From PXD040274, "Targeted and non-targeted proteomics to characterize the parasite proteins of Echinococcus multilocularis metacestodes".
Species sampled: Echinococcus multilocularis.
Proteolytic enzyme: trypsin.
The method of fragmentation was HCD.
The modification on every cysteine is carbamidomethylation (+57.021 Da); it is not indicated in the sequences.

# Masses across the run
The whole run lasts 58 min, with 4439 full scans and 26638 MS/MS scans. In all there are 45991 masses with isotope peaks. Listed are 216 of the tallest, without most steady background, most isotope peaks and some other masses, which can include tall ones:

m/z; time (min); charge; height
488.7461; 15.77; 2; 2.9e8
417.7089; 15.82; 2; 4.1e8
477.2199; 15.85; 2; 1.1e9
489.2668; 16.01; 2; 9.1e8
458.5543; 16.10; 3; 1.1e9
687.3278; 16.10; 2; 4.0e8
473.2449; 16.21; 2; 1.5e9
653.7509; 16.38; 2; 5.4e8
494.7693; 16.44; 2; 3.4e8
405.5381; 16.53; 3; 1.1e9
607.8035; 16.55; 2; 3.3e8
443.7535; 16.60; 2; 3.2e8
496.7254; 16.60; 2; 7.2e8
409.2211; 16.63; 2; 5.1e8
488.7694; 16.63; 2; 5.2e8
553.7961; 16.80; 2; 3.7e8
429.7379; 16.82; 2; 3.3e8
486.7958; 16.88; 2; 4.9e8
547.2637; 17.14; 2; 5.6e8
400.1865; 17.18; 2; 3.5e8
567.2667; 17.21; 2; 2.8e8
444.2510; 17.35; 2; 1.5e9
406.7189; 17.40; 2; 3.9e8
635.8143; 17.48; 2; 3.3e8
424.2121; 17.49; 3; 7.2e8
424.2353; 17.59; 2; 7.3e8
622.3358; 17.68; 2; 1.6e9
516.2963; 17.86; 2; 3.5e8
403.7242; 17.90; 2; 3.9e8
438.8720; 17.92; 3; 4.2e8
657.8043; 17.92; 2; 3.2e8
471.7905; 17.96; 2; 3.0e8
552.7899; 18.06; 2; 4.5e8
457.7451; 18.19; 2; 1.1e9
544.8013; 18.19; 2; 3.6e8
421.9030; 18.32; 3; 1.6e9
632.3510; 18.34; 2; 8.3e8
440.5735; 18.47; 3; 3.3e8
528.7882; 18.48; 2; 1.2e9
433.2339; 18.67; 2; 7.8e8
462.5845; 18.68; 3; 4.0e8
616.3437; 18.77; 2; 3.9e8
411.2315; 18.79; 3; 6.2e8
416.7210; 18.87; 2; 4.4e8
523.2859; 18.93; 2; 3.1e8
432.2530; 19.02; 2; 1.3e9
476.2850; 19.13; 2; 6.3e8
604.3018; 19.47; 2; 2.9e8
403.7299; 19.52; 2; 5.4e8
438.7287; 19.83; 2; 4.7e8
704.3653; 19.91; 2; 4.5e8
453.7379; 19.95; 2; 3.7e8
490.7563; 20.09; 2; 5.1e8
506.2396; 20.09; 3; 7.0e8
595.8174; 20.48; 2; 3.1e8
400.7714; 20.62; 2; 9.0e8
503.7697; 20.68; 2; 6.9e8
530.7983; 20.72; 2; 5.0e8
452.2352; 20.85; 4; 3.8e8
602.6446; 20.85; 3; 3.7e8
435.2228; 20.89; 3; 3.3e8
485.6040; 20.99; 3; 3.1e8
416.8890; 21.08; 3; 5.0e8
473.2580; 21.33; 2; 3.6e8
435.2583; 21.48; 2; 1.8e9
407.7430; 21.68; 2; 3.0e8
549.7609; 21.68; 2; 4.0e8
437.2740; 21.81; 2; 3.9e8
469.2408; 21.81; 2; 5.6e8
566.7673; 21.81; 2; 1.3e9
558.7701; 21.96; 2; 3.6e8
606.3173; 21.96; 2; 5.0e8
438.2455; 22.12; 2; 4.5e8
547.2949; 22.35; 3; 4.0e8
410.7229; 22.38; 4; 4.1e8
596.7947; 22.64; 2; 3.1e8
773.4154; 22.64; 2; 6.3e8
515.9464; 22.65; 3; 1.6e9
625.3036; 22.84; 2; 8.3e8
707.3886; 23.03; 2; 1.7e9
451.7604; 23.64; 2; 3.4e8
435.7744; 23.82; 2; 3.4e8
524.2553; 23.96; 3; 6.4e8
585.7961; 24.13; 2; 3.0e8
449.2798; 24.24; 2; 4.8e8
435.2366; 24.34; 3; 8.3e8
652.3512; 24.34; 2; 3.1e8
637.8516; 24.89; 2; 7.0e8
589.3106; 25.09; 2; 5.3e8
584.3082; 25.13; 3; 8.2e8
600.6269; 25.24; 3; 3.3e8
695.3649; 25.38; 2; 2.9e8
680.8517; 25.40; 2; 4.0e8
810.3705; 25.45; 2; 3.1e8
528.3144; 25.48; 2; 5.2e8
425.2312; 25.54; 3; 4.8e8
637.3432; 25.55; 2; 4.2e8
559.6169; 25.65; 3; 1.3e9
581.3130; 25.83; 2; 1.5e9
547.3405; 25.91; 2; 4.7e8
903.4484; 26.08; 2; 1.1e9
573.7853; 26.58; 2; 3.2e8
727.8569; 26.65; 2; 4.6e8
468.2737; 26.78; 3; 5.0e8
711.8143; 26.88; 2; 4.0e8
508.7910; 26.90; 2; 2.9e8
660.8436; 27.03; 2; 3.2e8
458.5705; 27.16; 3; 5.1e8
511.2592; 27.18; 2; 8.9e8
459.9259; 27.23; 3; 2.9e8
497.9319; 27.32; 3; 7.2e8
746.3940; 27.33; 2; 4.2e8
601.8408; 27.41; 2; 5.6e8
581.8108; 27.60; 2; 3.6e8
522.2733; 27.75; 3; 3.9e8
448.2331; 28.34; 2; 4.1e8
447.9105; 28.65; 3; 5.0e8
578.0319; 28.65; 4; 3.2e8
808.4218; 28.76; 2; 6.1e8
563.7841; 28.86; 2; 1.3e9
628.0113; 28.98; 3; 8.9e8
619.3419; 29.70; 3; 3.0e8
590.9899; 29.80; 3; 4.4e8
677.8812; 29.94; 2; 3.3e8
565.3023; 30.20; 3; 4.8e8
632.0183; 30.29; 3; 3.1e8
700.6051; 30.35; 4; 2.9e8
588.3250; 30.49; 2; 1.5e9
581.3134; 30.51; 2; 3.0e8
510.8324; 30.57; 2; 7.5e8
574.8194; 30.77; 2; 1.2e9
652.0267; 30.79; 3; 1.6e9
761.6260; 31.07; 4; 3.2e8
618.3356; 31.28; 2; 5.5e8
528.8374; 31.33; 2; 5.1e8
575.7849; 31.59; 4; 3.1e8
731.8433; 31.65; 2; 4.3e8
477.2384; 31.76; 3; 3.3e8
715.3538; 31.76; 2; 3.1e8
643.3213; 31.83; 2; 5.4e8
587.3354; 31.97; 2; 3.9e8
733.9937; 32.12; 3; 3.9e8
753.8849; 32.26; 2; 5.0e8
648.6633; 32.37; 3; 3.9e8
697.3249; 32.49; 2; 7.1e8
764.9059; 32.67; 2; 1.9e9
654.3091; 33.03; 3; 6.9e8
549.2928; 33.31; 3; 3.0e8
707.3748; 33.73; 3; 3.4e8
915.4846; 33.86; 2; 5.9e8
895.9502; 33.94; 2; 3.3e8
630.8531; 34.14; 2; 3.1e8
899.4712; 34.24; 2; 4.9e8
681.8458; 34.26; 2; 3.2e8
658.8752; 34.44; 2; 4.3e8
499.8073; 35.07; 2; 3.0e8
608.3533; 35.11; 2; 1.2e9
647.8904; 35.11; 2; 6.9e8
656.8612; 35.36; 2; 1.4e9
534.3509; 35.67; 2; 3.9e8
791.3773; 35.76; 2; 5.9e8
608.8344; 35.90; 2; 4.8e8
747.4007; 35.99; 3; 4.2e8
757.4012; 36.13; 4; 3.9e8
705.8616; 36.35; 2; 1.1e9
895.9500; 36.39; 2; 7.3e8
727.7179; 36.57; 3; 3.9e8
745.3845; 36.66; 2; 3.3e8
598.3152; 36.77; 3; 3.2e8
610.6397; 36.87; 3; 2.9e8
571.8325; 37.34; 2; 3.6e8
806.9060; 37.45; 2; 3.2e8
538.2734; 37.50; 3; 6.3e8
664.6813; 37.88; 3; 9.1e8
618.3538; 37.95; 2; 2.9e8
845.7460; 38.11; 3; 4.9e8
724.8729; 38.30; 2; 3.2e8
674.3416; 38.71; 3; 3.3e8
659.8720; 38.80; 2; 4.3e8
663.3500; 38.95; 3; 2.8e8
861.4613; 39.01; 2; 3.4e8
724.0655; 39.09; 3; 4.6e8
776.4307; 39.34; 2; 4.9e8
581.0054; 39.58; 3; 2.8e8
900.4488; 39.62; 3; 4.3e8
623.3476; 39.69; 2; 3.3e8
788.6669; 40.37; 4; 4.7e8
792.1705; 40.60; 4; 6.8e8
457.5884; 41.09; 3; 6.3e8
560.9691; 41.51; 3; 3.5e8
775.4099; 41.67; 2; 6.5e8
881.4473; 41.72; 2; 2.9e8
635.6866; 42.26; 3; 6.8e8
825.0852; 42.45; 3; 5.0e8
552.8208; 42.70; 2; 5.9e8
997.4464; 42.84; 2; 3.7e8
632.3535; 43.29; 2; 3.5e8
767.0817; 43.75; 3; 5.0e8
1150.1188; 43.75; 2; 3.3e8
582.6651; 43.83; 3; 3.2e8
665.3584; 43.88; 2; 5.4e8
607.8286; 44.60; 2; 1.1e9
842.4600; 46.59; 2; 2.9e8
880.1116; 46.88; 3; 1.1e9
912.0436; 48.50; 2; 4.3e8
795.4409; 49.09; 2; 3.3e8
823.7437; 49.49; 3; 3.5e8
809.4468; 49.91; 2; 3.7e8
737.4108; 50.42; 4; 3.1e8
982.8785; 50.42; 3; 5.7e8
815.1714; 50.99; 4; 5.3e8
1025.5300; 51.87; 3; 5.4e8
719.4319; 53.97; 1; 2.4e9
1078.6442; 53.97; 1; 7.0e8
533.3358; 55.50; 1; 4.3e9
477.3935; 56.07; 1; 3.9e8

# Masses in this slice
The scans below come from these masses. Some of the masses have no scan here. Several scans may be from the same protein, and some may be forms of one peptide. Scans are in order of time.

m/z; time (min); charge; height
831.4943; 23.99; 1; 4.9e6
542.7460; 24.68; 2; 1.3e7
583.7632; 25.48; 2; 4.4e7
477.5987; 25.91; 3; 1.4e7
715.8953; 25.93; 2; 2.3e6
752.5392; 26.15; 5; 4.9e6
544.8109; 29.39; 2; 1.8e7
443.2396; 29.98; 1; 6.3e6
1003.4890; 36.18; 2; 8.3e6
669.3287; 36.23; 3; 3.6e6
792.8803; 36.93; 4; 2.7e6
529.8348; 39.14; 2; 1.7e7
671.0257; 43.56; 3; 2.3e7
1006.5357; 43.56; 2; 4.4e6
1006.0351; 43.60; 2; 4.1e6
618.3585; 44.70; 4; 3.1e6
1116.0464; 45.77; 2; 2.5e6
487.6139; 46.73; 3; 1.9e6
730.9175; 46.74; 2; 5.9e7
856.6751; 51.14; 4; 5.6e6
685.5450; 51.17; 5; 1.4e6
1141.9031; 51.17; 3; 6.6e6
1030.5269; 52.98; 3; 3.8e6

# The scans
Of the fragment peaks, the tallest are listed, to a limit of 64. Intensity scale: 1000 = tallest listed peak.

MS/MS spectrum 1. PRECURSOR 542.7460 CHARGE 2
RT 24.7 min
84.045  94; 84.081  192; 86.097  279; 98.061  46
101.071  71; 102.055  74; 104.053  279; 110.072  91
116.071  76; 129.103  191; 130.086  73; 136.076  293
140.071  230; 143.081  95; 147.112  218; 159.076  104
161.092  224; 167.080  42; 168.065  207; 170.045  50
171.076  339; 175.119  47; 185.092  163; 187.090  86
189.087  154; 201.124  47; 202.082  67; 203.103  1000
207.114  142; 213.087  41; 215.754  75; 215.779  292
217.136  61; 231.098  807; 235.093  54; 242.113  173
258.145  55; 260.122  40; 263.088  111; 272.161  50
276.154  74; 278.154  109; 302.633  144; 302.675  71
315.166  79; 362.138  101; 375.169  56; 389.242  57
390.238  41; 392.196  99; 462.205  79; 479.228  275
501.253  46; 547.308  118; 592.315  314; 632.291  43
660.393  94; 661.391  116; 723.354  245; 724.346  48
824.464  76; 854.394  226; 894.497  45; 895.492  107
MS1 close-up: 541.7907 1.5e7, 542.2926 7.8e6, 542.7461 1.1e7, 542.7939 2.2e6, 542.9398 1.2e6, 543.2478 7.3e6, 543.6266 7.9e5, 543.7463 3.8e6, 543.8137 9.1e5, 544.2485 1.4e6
Match: TEMMLSNMK
How sure: very high
Competing matches: -
Protein: Dehydrogenase:reductase SDR family (EmuJ_000410100, A0A068XWW4)
Labelled peaks:
84.045  immonium E-H2O
84.081  immonium K-NH3
86.097  immonium L/I
102.055  immonium E
104.053  immonium M
129.103  y1-H2O
130.086  y1-NH3
147.112  y1
201.124  LS internal
202.082  SN internal
203.103  a2
213.087  b2-H2O
231.098  b2
235.093  MM-CO internal
263.088  MM internal
278.154  y2
315.166  LSN internal
362.138  b3
375.169  y3-NH3
392.196  y3
462.205  y4-NH3
479.228  y4
592.315  y5
723.354  y6
854.394  y7
Likely also present: TSAYISAIEK/2 at m/z 541.79, with b2 189.087, b3 260.122, y2 276.154, y3 389.242, y5 547.308, y6 660.393, y8 894.497

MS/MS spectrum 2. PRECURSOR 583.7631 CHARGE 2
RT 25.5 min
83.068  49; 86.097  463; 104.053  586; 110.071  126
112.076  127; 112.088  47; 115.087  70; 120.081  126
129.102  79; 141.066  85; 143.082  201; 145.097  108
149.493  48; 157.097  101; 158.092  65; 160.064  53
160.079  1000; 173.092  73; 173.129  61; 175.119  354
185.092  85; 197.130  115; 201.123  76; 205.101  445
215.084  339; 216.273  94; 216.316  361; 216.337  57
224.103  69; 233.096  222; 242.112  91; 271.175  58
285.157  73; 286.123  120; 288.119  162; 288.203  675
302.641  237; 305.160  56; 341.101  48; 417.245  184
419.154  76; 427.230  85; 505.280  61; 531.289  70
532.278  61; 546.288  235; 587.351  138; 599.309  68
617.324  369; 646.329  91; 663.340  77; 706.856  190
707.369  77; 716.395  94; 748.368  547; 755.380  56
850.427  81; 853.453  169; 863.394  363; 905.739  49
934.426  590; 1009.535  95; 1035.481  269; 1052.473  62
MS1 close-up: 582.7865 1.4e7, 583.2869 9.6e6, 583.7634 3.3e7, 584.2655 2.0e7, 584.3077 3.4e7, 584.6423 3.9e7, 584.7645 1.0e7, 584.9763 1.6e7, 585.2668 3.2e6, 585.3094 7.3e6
Match: MTADMAEELR
How sure: very high
Competing matches: -
Protein: Dehydrogenase:reductase SDR family (EmuJ_000410100, A0A068XWW4)
Labelled peaks:
86.097  immonium L/I
104.053  immonium M
112.088  immonium R-NH3
145.097  TA-CO internal
158.092  y1-NH3
173.092  TA internal
175.119  y1
205.101  a2
215.084  b2-H2O
233.096  b2
271.175  y2-NH3
286.123  b3-H2O
288.119  TAD internal
288.203  y2
417.245  y3
419.154  b4
546.288  y4
599.309  y5-H2O
617.324  y5
748.368  y6
863.394  y7
934.426  y8
1035.481  y9

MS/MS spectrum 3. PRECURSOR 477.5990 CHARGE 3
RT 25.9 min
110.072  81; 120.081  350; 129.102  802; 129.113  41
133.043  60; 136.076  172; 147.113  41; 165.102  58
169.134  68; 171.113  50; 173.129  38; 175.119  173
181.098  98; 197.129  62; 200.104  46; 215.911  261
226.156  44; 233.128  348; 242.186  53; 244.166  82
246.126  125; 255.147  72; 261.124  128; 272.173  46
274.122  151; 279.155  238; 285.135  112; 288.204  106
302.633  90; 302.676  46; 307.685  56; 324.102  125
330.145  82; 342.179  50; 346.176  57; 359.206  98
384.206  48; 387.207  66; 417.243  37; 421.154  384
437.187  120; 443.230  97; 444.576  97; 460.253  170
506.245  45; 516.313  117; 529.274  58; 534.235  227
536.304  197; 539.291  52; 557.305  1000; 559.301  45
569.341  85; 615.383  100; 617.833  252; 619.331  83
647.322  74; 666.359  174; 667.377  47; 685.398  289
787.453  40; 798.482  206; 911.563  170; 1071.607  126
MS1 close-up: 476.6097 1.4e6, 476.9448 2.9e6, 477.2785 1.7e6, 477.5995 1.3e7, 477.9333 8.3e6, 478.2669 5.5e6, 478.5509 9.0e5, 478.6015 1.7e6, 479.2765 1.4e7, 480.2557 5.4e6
Match: VPYCLLKPTSPR
How sure: very high
Competing matches: -
Protein: Dehydrogenase:reductase SDR family (EmuJ_000410100, A0A068XWW4)
Labelled peaks:
129.113  immonium R
133.043  immonium C(cam)
136.076  immonium Y
169.134  a2
175.119  y1
197.129  b2
226.156  KP internal
233.128  PY-CO internal
242.186  LK internal
246.126  CL-CO internal
255.147  y2-NH3
261.124  PY internal
272.173  y2
274.122  CL internal
279.155  y5++
324.102  YC internal
342.179  b3-H2O
359.206  y3
387.207  CLL internal
421.154  PYC internal
437.187  YCL internal
443.230  y4-NH3
444.576  y11+++
460.253  y4
534.235  PYCL internal
536.304  y9++
539.291  y5-H2O
557.305  y5
617.833  y10++
647.322  PYCLL internal
666.359  y11++
667.377  y6-H2O
685.398  y6
798.482  y7
911.563  y8
1071.607  y9

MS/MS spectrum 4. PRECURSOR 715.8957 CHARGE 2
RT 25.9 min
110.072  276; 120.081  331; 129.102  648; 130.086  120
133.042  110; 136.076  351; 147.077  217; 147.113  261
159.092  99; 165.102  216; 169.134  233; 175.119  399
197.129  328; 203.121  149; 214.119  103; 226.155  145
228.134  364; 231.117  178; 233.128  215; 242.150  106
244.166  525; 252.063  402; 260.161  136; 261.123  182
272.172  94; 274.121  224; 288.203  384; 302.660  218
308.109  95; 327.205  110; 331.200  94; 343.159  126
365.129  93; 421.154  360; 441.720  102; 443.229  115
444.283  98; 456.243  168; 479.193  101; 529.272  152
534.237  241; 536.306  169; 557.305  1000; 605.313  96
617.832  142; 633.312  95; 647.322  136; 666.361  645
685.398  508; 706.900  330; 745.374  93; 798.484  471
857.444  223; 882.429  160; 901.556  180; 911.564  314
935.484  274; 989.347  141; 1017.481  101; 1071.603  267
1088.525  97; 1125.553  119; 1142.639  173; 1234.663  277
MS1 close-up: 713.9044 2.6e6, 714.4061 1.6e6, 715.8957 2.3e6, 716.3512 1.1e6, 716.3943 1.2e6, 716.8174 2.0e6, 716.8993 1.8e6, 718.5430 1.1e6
The same neutral mass as scan 3, at another charge and at about the same time. The peaks in common include that scan's y5, y6, y7, y8, y9, y9++, y10++ and y11++.
Match: VPYCLLKPTSPR
How sure: very high
Competing matches: -
Protein: Dehydrogenase:reductase SDR family (EmuJ_000410100, A0A068XWW4)
Labelled peaks:
133.042  immonium C(cam)
136.076  immonium Y
169.134  a2
175.119  y1
197.129  b2
226.155  KP internal
233.128  PY-CO internal
261.123  PY internal
272.172  y2
274.121  CL internal
327.205  KPT internal
421.154  PYC internal
443.229  y4-NH3
534.237  PYCL internal
536.306  y9++
557.305  y5
605.313  a5
617.832  y10++
633.312  b5
647.322  PYCLL internal
666.361  y11++
685.398  y6
798.484  y7
911.564  y8
1071.603  y9
1234.663  y10
Likely also present: FCGWHDADLSPK/2 at m/z 716.82, with y1 147.113, y2 244.166, b2 308.109, y3 331.200, b3 365.129, y4 444.283, y7 745.374, y8 882.429

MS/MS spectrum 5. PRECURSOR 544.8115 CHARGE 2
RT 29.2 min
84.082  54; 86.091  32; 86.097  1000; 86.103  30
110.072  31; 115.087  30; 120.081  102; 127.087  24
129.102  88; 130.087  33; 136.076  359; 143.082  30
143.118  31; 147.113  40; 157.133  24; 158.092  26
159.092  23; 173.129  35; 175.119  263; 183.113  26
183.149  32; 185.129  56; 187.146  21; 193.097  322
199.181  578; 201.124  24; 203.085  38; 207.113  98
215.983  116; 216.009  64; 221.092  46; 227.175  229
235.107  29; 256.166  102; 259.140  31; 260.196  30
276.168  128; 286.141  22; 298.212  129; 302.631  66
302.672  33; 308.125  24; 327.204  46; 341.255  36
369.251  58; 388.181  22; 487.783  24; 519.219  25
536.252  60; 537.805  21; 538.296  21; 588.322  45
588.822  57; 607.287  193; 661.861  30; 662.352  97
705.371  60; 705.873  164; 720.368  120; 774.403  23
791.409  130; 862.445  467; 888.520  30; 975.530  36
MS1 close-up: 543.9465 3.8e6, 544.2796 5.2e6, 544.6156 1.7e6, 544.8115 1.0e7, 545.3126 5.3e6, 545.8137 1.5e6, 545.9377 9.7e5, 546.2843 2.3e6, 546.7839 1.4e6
Match: IIAAIAMETR
How sure: very high
Competing matches: -
Protein: Dehydrogenase:reductase SDR family (EmuJ_000410100, A0A068XWW4)
Labelled peaks:
86.097  immonium L/I
115.087  AA-CO internal
143.082  AA internal
157.133  IA-CO internal
158.092  y1-NH3
175.119  y1
185.129  IA internal
199.181  a2
203.085  AM internal
227.175  b2
256.166  IAA internal
259.140  y2-NH3
276.168  y2
298.212  b3
327.204  AAIA internal
341.255  a4
369.251  b4
388.181  y3-NH3
519.219  y4-NH3
536.252  y4
607.287  y5
720.368  y6
791.409  y7
862.445  y8
975.530  y9

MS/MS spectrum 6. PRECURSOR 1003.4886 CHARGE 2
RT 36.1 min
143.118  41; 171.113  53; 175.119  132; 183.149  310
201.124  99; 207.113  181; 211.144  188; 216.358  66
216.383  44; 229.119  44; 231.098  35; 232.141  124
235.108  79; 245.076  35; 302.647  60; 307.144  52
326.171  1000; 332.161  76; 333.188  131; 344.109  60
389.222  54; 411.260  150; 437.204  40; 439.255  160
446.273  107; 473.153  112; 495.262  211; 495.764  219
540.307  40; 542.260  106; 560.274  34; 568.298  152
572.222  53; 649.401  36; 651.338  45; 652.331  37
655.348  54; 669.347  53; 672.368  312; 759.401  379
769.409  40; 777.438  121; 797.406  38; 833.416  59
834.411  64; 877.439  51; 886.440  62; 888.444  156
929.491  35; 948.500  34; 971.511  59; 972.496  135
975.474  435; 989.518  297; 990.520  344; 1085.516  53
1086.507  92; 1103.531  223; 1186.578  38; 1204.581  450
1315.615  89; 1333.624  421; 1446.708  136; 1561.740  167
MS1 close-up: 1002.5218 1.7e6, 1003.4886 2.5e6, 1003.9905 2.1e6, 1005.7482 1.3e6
Match: SFPLDIETQSESPELTGR
How sure: very high
Competing matches: -
Protein: Dehydrogenase:reductase SDR family (EmuJ_000410100, A0A068XWW4)
Labelled peaks:
175.119  y1
183.149  PL-CO internal
201.124  LD-CO internal
207.113  a2
211.144  PL internal
229.119  LD internal
231.098  ET internal
232.141  y2
235.108  b2
326.171  PLD internal
332.161  b3
333.188  y3
439.255  PLDI internal
446.273  y4
542.260  b5-H2O
560.274  b5
568.298  PLDIE internal
655.348  b6-H2O
669.347  PLDIET internal
672.368  y6
759.401  y7
877.439  y16-H2O++
886.440  y16++
888.444  y8
975.474  y9
1085.516  y10-H2O
1086.507  y10-NH3
1103.531  y10
1186.578  y11-H2O
1204.581  y11
1315.615  y12-H2O
1333.624  y12
1446.708  y13
1561.740  y14

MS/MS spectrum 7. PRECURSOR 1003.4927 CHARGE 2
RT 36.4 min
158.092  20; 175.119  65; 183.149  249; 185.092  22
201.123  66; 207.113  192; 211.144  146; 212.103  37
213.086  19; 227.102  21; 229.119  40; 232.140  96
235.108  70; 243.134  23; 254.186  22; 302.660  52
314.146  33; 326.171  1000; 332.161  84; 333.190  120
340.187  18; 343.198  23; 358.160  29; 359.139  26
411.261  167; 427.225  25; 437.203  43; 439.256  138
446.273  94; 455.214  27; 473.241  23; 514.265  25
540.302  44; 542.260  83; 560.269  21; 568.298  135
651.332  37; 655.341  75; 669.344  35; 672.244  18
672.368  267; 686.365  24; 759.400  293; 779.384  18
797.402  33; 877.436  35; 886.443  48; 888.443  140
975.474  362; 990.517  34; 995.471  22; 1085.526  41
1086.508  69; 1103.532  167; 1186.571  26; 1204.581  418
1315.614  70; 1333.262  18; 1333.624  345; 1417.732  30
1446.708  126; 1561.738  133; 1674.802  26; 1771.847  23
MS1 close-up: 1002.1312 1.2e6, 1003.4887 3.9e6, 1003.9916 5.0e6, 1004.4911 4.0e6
Same precursor as scan 6 and at about the same time. Shared peaks include scan 6's y8, y9, y10, y11, y12, y13, y14 and y16++.
Match: SFPLDIETQSESPELTGR
How sure: very high
Competing matches: -
Protein: Dehydrogenase:reductase SDR family (EmuJ_000410100, A0A068XWW4)
Labelled peaks:
158.092  y1-NH3
175.119  y1
183.149  PL-CO internal
185.092  SP internal
201.123  LD-CO internal
207.113  a2
211.144  PL internal
227.102  PE internal
229.119  LD internal
232.140  y2
235.108  b2
243.134  IE internal
314.146  b3-H2O
326.171  PLD internal
332.161  b3
333.190  y3
340.187  PEL internal
358.160  DIE internal
439.256  PLDI internal
446.273  y4
473.241  FPLD internal
542.260  b5-H2O
560.269  b5
568.298  PLDIE internal
655.341  b6-H2O
669.344  PLDIET internal
672.368  y6
759.400  y7
877.436  y16-H2O++
886.443  y16++
888.443  y8
975.474  y9
1085.526  y10-H2O
1086.508  y10-NH3
1103.532  y10
1186.571  y11-H2O
1204.581  y11
1315.614  y12-H2O
1333.624  y12
1446.708  y13
1561.738  y14

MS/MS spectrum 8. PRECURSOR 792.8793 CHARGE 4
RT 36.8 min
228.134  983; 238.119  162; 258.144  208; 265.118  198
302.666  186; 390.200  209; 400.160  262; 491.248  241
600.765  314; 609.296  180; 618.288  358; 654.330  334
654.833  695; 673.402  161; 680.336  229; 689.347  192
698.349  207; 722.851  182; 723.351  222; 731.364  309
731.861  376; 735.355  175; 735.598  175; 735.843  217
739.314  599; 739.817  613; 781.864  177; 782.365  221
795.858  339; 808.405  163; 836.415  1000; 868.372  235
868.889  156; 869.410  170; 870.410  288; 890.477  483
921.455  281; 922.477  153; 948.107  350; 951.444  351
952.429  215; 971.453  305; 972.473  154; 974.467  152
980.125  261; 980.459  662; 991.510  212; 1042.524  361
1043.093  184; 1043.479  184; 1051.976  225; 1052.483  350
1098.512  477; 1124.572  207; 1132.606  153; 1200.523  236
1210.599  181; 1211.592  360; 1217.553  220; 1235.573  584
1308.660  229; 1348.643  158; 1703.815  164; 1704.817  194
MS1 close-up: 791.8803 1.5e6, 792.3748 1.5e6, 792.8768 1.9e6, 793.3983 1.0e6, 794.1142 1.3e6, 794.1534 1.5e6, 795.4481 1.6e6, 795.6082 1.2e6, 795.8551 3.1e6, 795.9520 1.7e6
Match: none found

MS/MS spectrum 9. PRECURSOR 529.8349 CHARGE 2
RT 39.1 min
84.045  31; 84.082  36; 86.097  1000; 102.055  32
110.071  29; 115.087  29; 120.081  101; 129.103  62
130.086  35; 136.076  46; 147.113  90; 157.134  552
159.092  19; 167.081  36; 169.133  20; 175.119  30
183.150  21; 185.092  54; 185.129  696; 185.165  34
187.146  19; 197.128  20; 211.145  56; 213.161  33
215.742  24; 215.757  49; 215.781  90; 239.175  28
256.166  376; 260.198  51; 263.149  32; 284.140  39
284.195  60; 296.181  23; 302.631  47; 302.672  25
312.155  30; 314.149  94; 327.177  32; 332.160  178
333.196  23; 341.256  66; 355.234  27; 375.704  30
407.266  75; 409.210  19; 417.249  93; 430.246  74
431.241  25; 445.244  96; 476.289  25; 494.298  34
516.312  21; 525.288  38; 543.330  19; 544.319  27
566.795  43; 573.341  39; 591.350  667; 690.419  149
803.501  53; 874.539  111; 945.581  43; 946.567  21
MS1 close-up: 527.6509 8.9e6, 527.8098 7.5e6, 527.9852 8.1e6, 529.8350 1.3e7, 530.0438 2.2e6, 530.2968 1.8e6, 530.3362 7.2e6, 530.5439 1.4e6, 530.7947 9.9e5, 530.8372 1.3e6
Match: LAALVPSFLK
How sure: very high
Competing matches: -
Protein: Dehydrogenase:reductase SDR family (EmuJ_000410100, A0A068XWW4)
Labelled peaks:
84.082  immonium K-NH3
86.097  immonium L/I
120.081  immonium F
129.103  y1-H2O
130.086  y1-NH3
147.113  y1
157.134  a2
167.081  PS-H2O internal
169.133  VP-CO internal
185.092  PS internal
185.129  b2
185.165  LV-CO internal
197.128  VP internal
213.161  LV internal
256.166  b3
260.198  y2
284.195  ALV internal
296.181  y5++
314.149  PSF-H2O internal
332.160  PSF internal
355.234  AALV internal
407.266  y3
445.244  PSFL internal
476.289  y4-H2O
494.298  y4
573.341  y5-H2O
591.350  y5
690.419  y6
803.501  y7
874.539  y8
945.581  y9

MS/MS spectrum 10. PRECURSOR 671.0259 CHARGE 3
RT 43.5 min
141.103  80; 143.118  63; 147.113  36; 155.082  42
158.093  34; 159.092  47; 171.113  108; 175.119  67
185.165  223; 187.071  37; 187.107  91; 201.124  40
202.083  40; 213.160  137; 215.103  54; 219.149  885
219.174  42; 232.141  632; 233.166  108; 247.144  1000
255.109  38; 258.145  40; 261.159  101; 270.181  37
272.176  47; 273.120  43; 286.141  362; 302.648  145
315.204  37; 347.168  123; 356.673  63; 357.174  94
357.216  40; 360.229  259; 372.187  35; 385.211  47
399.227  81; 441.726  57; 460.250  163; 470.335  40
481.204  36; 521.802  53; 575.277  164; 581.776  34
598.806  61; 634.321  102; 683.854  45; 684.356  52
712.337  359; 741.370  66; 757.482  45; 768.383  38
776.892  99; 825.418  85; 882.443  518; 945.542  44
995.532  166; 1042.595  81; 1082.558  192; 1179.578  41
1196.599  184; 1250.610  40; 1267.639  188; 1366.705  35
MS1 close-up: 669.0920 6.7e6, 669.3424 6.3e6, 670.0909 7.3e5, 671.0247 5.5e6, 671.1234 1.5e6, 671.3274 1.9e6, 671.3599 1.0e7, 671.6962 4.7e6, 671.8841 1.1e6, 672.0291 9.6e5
Match: VFIVADVANSLGIHDIDGR
How sure: very high
Competing matches: -
Protein: Dehydrogenase:reductase SDR family (EmuJ_000410100, A0A068XWW4)
Labelled peaks:
143.118  VA-CO internal
158.093  y1-NH3
171.113  VA internal
175.119  y1
185.165  IV-CO internal
187.071  AD internal
187.107  DV-CO internal
201.124  SL internal
202.083  NS internal
213.160  IV internal
215.103  DV internal
219.149  a2
232.141  y2
233.166  FI-CO internal
247.144  b2
255.109  ANS-H2O internal
258.145  SLG internal
261.159  FI internal
273.120  ANS internal
286.141  VAD internal
347.168  y3
356.673  y6++
357.174  ADVA internal
360.229  b3
372.187  VANS internal
385.211  VADV internal
399.227  IVAD internal
441.726  y8++
460.250  y4
481.204  HDID internal
575.277  y5
598.806  y11++
634.321  y12++
683.854  y13++
684.356  y13++ iso1
712.337  y6
741.370  y14++
768.383  y15-NH3++
776.892  y15++
825.418  y7
882.443  y8
995.532  y9
1082.558  y10
1179.578  y11-NH3
1196.599  y11
1250.610  y12-NH3
1267.639  y12
1366.705  y13

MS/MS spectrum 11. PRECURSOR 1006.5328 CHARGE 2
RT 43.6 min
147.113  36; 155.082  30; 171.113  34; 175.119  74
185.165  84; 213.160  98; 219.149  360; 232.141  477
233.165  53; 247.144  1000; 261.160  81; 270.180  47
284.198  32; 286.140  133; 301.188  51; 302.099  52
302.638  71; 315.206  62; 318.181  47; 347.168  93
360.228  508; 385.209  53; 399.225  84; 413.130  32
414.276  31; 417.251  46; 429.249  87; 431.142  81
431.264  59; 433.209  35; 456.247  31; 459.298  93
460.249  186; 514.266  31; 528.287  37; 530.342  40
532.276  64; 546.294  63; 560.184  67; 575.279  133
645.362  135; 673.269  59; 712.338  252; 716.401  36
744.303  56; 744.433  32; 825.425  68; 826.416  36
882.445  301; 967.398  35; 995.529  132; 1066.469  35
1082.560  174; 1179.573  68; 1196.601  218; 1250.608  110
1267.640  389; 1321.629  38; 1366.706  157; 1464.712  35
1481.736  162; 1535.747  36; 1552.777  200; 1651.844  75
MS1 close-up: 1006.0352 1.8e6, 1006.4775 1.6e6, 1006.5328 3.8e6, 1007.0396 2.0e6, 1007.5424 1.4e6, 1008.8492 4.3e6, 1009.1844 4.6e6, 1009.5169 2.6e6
Match: VFIVADVANSLGIHDIDGR as its M+1 isotope
How sure: very high
Competing matches: -
Protein: Dehydrogenase:reductase SDR family (EmuJ_000410100, A0A068XWW4)
Labelled peaks:
171.113  VA internal
175.119  y1
185.165  IV-CO internal
213.160  IV internal
219.149  a2
232.141  y2
233.165  FI-CO internal
247.144  b2
261.160  FI internal
284.198  IVA internal
286.140  VAD internal
347.168  y3
360.228  b3
385.209  VADV internal
399.225  IVAD internal
431.264  FIVA internal
459.298  b4
460.249  y4
575.279  y5
645.362  b6
712.338  y6
744.433  b7
825.425  y7
826.416  y16++
882.445  y8
995.529  y9
1082.560  y10
1179.573  y11-NH3
1196.601  y11
1250.608  y12-NH3
1267.640  y12
1366.706  y13
1464.712  y14-NH3
1481.736  y14
1535.747  y15-NH3
1552.777  y15
1651.844  y16

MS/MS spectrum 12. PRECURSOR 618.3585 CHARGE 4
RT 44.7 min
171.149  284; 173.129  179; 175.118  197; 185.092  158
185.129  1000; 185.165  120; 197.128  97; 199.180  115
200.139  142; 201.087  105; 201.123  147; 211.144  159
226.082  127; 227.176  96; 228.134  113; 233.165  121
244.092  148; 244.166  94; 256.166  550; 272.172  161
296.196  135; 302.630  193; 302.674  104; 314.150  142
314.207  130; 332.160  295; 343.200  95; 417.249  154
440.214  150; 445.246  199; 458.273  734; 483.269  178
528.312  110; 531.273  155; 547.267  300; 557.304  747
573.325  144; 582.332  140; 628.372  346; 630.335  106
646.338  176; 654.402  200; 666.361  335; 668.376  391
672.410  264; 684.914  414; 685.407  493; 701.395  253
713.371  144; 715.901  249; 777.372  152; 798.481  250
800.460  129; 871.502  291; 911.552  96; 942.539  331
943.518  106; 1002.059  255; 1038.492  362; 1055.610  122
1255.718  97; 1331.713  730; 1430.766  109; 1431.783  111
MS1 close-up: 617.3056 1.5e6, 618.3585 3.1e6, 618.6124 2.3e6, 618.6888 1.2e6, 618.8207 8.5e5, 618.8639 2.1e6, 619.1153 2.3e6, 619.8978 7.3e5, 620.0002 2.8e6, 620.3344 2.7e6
Compared with scan 4, this peptide measures about 1039.63 Da heavier. Shared peaks include scan 4's y1, y2, y5, y6, y7 and y11++.
Match: LAALVPSFLKVPYCLLKPTSPR
How sure: high
Competing matches: -
Protein: Dehydrogenase:reductase SDR family (EmuJ_000410100, A0A068XWW4)
Labelled peaks:
175.118  y1
185.092  PS internal
185.129  b2
197.128  VP internal
199.180  LL-CO internal
227.176  LL internal
256.166  b3
272.172  y2
314.150  PSF-H2O internal
332.160  PSF internal
343.200  y6++
445.246  PSFL internal
557.304  y5
666.361  y11++
668.376  y17+++
672.410  PSFLKV internal
685.407  y6
701.395  y18+++
715.901  y12++
798.481  y7
1002.059  y17++
1331.713  y11
1430.766  y12
Likely also present: GAENIISLLAAVKDPVSR/3 at m/z 618.36, with y4 458.273, y7 800.460, y8 871.502, y9 942.539

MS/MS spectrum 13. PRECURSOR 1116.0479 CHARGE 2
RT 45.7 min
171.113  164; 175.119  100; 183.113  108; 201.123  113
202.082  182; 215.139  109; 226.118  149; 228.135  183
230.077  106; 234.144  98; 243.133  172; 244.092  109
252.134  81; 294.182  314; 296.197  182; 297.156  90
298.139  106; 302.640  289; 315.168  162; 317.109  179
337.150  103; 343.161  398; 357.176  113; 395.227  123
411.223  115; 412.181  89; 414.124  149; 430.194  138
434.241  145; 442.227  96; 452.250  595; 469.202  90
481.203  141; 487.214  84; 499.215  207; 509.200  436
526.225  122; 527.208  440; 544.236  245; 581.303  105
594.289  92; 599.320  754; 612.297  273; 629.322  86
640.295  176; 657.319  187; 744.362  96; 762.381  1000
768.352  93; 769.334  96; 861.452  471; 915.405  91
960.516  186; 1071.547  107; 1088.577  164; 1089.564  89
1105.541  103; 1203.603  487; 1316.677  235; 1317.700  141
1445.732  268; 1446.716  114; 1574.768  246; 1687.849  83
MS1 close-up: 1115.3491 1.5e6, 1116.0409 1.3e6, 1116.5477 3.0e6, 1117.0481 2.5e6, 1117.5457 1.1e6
Match: EKEAFKNLFEGLEEEGSFK
How sure: very low
Competing matches: TSSTAAAAGLM[Oxidation]SPGSNPFAALHR [very low]
Different peptides fit this precursor.
Protein: ESF1 RRM domain-containing protein (EmuJ_001157300, A0A068YGQ3), if the peptide is right
Labelled peaks for the first candidate:
294.182  y2
960.516  b8
1089.564  b9-H2O

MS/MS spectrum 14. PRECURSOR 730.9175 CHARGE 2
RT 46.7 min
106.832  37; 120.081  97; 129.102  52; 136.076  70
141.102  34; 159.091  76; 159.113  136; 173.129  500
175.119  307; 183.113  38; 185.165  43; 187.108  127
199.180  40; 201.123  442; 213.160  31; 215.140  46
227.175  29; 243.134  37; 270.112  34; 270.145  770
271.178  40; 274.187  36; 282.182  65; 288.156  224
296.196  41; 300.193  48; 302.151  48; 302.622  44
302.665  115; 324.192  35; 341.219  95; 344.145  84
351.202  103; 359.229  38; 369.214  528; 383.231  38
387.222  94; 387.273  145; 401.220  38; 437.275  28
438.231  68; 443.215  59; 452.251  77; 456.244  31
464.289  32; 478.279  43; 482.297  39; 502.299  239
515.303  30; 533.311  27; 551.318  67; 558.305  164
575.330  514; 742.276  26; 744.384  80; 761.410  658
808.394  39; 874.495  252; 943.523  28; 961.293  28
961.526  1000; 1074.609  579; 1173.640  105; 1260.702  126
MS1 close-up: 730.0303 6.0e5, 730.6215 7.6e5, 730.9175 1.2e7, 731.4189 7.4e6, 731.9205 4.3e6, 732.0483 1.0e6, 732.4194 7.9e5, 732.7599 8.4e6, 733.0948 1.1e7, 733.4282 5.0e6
Match: SLSVISIWPGFVR
How sure: very high
Competing matches: -
Protein: Dehydrogenase:reductase SDR family (EmuJ_000410100, A0A068XWW4)
Labelled peaks:
120.081  immonium F
159.091  immonium W
159.113  SV-CO internal
173.129  a2
175.119  y1
183.113  b2-H2O
185.165  VI-CO internal
187.108  SV internal
201.123  b2
213.160  VI internal
270.145  b3-H2O
274.187  y2
282.182  LSV-H2O internal
288.156  b3
300.193  LSV internal
302.151  PGF internal
359.229  a4
369.214  b4-H2O
387.222  b4
401.220  PGFV internal
478.279  y4
482.297  b5-H2O
558.305  y5-NH3
575.330  y5
744.384  y6-NH3
761.410  y6
874.495  y7
943.523  y8-H2O
961.526  y8
1074.609  y9
1260.702  y11

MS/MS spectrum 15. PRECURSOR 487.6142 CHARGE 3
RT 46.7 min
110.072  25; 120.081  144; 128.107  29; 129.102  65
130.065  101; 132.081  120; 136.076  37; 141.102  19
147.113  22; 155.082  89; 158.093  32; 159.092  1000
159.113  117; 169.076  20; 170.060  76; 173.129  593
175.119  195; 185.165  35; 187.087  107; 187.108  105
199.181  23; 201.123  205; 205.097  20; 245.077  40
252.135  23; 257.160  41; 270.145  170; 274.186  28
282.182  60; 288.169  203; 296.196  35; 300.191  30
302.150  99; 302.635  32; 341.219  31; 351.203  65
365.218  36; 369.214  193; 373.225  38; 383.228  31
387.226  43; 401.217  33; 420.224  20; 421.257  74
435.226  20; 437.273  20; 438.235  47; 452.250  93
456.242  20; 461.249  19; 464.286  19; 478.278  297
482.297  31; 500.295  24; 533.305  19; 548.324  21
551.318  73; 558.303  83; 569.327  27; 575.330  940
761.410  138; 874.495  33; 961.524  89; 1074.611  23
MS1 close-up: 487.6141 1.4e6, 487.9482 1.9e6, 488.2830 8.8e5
The same neutral mass as scan 14, at another charge and at about the same time. Recurring here: that scan's y1, y2, y4, y5, y6, y7, y8 and y9.
Match: SLSVISIWPGFVR
How sure: very high
Competing matches: -
Protein: Dehydrogenase:reductase SDR family (EmuJ_000410100, A0A068XWW4)
Labelled peaks:
120.081  immonium F
155.082  PG internal
158.093  y1-NH3
159.092  immonium W
159.113  SV-CO internal
173.129  a2
175.119  y1
187.108  SV internal
201.123  b2
205.097  GF internal
257.160  y2-NH3
270.145  b3-H2O
274.186  y2
282.182  LSV-H2O internal
288.169  y5++
300.191  LSV internal
302.150  PGF internal
369.214  b4-H2O
387.226  b4
401.217  PGFV internal
421.257  y3
461.249  y4-NH3
478.278  y4
482.297  b5-H2O
558.303  y5-NH3
569.327  b6-H2O
575.330  y5
761.410  y6
874.495  y7
961.524  y8
1074.611  y9

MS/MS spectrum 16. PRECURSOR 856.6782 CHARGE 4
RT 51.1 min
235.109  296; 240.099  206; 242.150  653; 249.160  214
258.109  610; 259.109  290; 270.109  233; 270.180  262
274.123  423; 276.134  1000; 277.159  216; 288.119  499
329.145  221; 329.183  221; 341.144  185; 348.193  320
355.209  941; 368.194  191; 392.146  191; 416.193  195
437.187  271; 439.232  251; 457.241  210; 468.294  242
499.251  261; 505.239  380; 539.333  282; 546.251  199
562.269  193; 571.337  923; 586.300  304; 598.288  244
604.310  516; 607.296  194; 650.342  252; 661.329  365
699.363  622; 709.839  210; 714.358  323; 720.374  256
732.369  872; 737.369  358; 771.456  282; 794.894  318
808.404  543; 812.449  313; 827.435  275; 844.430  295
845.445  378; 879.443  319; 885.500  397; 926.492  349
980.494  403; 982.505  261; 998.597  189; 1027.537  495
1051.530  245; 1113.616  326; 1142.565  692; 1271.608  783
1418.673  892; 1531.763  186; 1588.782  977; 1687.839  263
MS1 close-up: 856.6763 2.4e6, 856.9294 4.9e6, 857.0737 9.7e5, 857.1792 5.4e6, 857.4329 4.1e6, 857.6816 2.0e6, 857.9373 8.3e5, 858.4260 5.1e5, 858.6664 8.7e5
Match: FQSAAVGALQEASEAYLVGLFEDTNLCAIHAK
How sure: very high
Competing matches: -
Protein: Histone H3 (A0A068Y7V0)
Labelled peaks:
235.109  AY internal
240.099  QE-H2O internal
242.150  LQ internal
258.109  QE internal
259.109  b2-NH3
270.109  EAS-H2O internal
270.180  LVG internal
274.123  LC internal
276.134  b2
288.119  EAS internal
329.145  QEA internal
329.183  TNL internal
348.193  AYL internal
355.209  y3
392.146  FED internal
416.193  b4-H2O
468.294  y4
505.239  b5
539.333  y5
586.300  b6-H2O
604.310  b6
661.329  b7
699.363  y6
709.839  y12++
714.358  b8-H2O
732.369  b8
794.894  y14++
812.449  y7
827.435  b9-H2O
844.430  y15++
845.445  b9
926.492  y8
982.505  y17++
1027.537  y9
1142.565  y10
1271.608  y11
1418.673  y12
1531.763  y13
1588.782  y14
1687.839  y15

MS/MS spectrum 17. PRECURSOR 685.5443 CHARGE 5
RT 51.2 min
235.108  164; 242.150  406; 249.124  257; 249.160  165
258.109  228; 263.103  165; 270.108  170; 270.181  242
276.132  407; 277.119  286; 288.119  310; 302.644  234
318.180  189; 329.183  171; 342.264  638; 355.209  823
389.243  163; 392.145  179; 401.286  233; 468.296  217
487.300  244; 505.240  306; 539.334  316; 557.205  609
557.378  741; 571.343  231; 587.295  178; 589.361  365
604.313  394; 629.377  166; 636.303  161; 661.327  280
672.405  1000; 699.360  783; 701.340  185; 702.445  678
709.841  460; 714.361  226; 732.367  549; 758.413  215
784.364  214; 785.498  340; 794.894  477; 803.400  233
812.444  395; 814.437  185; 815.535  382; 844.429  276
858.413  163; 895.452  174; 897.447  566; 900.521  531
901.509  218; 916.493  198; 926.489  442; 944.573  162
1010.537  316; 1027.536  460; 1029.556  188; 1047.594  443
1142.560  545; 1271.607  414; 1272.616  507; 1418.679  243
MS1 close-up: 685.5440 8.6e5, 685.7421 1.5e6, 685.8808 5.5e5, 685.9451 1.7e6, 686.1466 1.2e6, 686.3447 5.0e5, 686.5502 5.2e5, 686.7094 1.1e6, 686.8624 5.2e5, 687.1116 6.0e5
Same neutral mass as scan 16, at another charge and at about the same time. Recurring here: that scan's y8, y9, y10, y11, y12, y12++, y14++ and y15++.
Match: FQSAAVGALQEASEAYLVGLFEDTNLCAIHAK
How sure: very high
Competing matches: -
Protein: Histone H3 (A0A068Y7V0)
Labelled peaks:
242.150  AAV internal
270.108  EAS-H2O internal
270.181  LVG internal
276.132  b2
288.119  EAS internal
318.180  GLF internal
329.183  TNL internal
355.209  y3
392.145  FED internal
468.296  y4
505.240  b5
539.334  y5
604.313  b6
636.303  y11++
661.327  b7
699.360  y6
709.841  y12++
714.361  b8-H2O
732.367  b8
794.894  y14++
812.444  y7
844.429  y15++
926.489  y8
1027.536  y9
1142.560  y10
1271.607  y11
1272.616  y11 iso1
1418.679  y12

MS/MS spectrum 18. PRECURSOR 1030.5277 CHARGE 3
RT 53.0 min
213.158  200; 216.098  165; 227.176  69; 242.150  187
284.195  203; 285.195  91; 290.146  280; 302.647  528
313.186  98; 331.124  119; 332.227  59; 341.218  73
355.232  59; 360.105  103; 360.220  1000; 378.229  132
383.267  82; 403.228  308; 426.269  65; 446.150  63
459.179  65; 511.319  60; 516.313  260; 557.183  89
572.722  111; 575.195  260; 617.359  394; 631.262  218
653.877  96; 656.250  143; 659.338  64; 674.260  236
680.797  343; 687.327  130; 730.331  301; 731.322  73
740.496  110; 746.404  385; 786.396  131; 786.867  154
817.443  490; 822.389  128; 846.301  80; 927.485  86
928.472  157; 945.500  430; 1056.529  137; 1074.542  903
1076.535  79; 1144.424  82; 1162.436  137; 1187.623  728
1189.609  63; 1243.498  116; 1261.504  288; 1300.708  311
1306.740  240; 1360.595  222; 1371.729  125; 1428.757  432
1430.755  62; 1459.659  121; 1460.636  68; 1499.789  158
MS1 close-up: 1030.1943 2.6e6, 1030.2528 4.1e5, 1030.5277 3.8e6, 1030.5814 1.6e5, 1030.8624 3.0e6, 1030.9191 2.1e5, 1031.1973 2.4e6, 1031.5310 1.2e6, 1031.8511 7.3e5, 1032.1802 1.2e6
Match: unknown

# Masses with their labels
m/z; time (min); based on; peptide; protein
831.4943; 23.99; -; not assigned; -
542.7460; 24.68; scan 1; TEMMLSNMK; Dehydrogenase:reductase SDR family (A0A068XWW4)
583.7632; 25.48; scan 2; MTADMAEELR; Dehydrogenase:reductase SDR family (A0A068XWW4)
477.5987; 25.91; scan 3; VPYCLLKPTSPR; Dehydrogenase:reductase SDR family (A0A068XWW4)
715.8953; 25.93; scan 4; VPYCLLKPTSPR; Dehydrogenase:reductase SDR family (A0A068XWW4)
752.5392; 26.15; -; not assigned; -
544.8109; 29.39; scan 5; IIAAIAMETR; Dehydrogenase:reductase SDR family (A0A068XWW4)
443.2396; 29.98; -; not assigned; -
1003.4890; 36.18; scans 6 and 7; SFPLDIETQSESPELTGR; Dehydrogenase:reductase SDR family (A0A068XWW4)
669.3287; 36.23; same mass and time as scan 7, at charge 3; SFPLDIETQSESPELTGR; Dehydrogenase:reductase SDR family (A0A068XWW4)
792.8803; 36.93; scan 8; not assigned; -
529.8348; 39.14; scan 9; LAALVPSFLK; Dehydrogenase:reductase SDR family (A0A068XWW4)
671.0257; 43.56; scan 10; VFIVADVANSLGIHDIDGR; Dehydrogenase:reductase SDR family (A0A068XWW4)
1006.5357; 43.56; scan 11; VFIVADVANSLGIHDIDGR as its M+1 isotope; Dehydrogenase:reductase SDR family (A0A068XWW4)
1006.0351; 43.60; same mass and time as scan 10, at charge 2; VFIVADVANSLGIHDIDGR; Dehydrogenase:reductase SDR family (A0A068XWW4)
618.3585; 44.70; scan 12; LAALVPSFLKVPYCLLKPTSPR; Dehydrogenase:reductase SDR family (A0A068XWW4)
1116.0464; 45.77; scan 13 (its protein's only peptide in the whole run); EKEAFKNLFEGLEEEGSFK (only a guess); ESF1 RRM domain-containing protein (A0A068YGQ3), if the peptide is right (rests on one peptide)
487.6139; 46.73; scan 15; SLSVISIWPGFVR; Dehydrogenase:reductase SDR family (A0A068XWW4)
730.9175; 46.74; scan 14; SLSVISIWPGFVR; Dehydrogenase:reductase SDR family (A0A068XWW4)
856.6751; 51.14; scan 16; FQSAAVGALQEASEAYLVGLFEDTNLCAIHAK; Histone H3 (A0A068Y7V0)
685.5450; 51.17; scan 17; FQSAAVGALQEASEAYLVGLFEDTNLCAIHAK; Histone H3 (A0A068Y7V0)
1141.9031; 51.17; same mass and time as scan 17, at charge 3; FQSAAVGALQEASEAYLVGLFEDTNLCAIHAK; Histone H3 (A0A068Y7V0)
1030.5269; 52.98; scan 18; not assigned; -

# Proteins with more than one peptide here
- Scans 1, 2, 3, 4, 5, 6, 7, 9, 10, 11, 12, 14 and 15: 9 peptides of Dehydrogenase:reductase SDR family (EmuJ_000410100, A0A068XWW4). These scans cover residues 275-284, 289-310, 315-342, 352-370 and 390-411 of its 412 residues.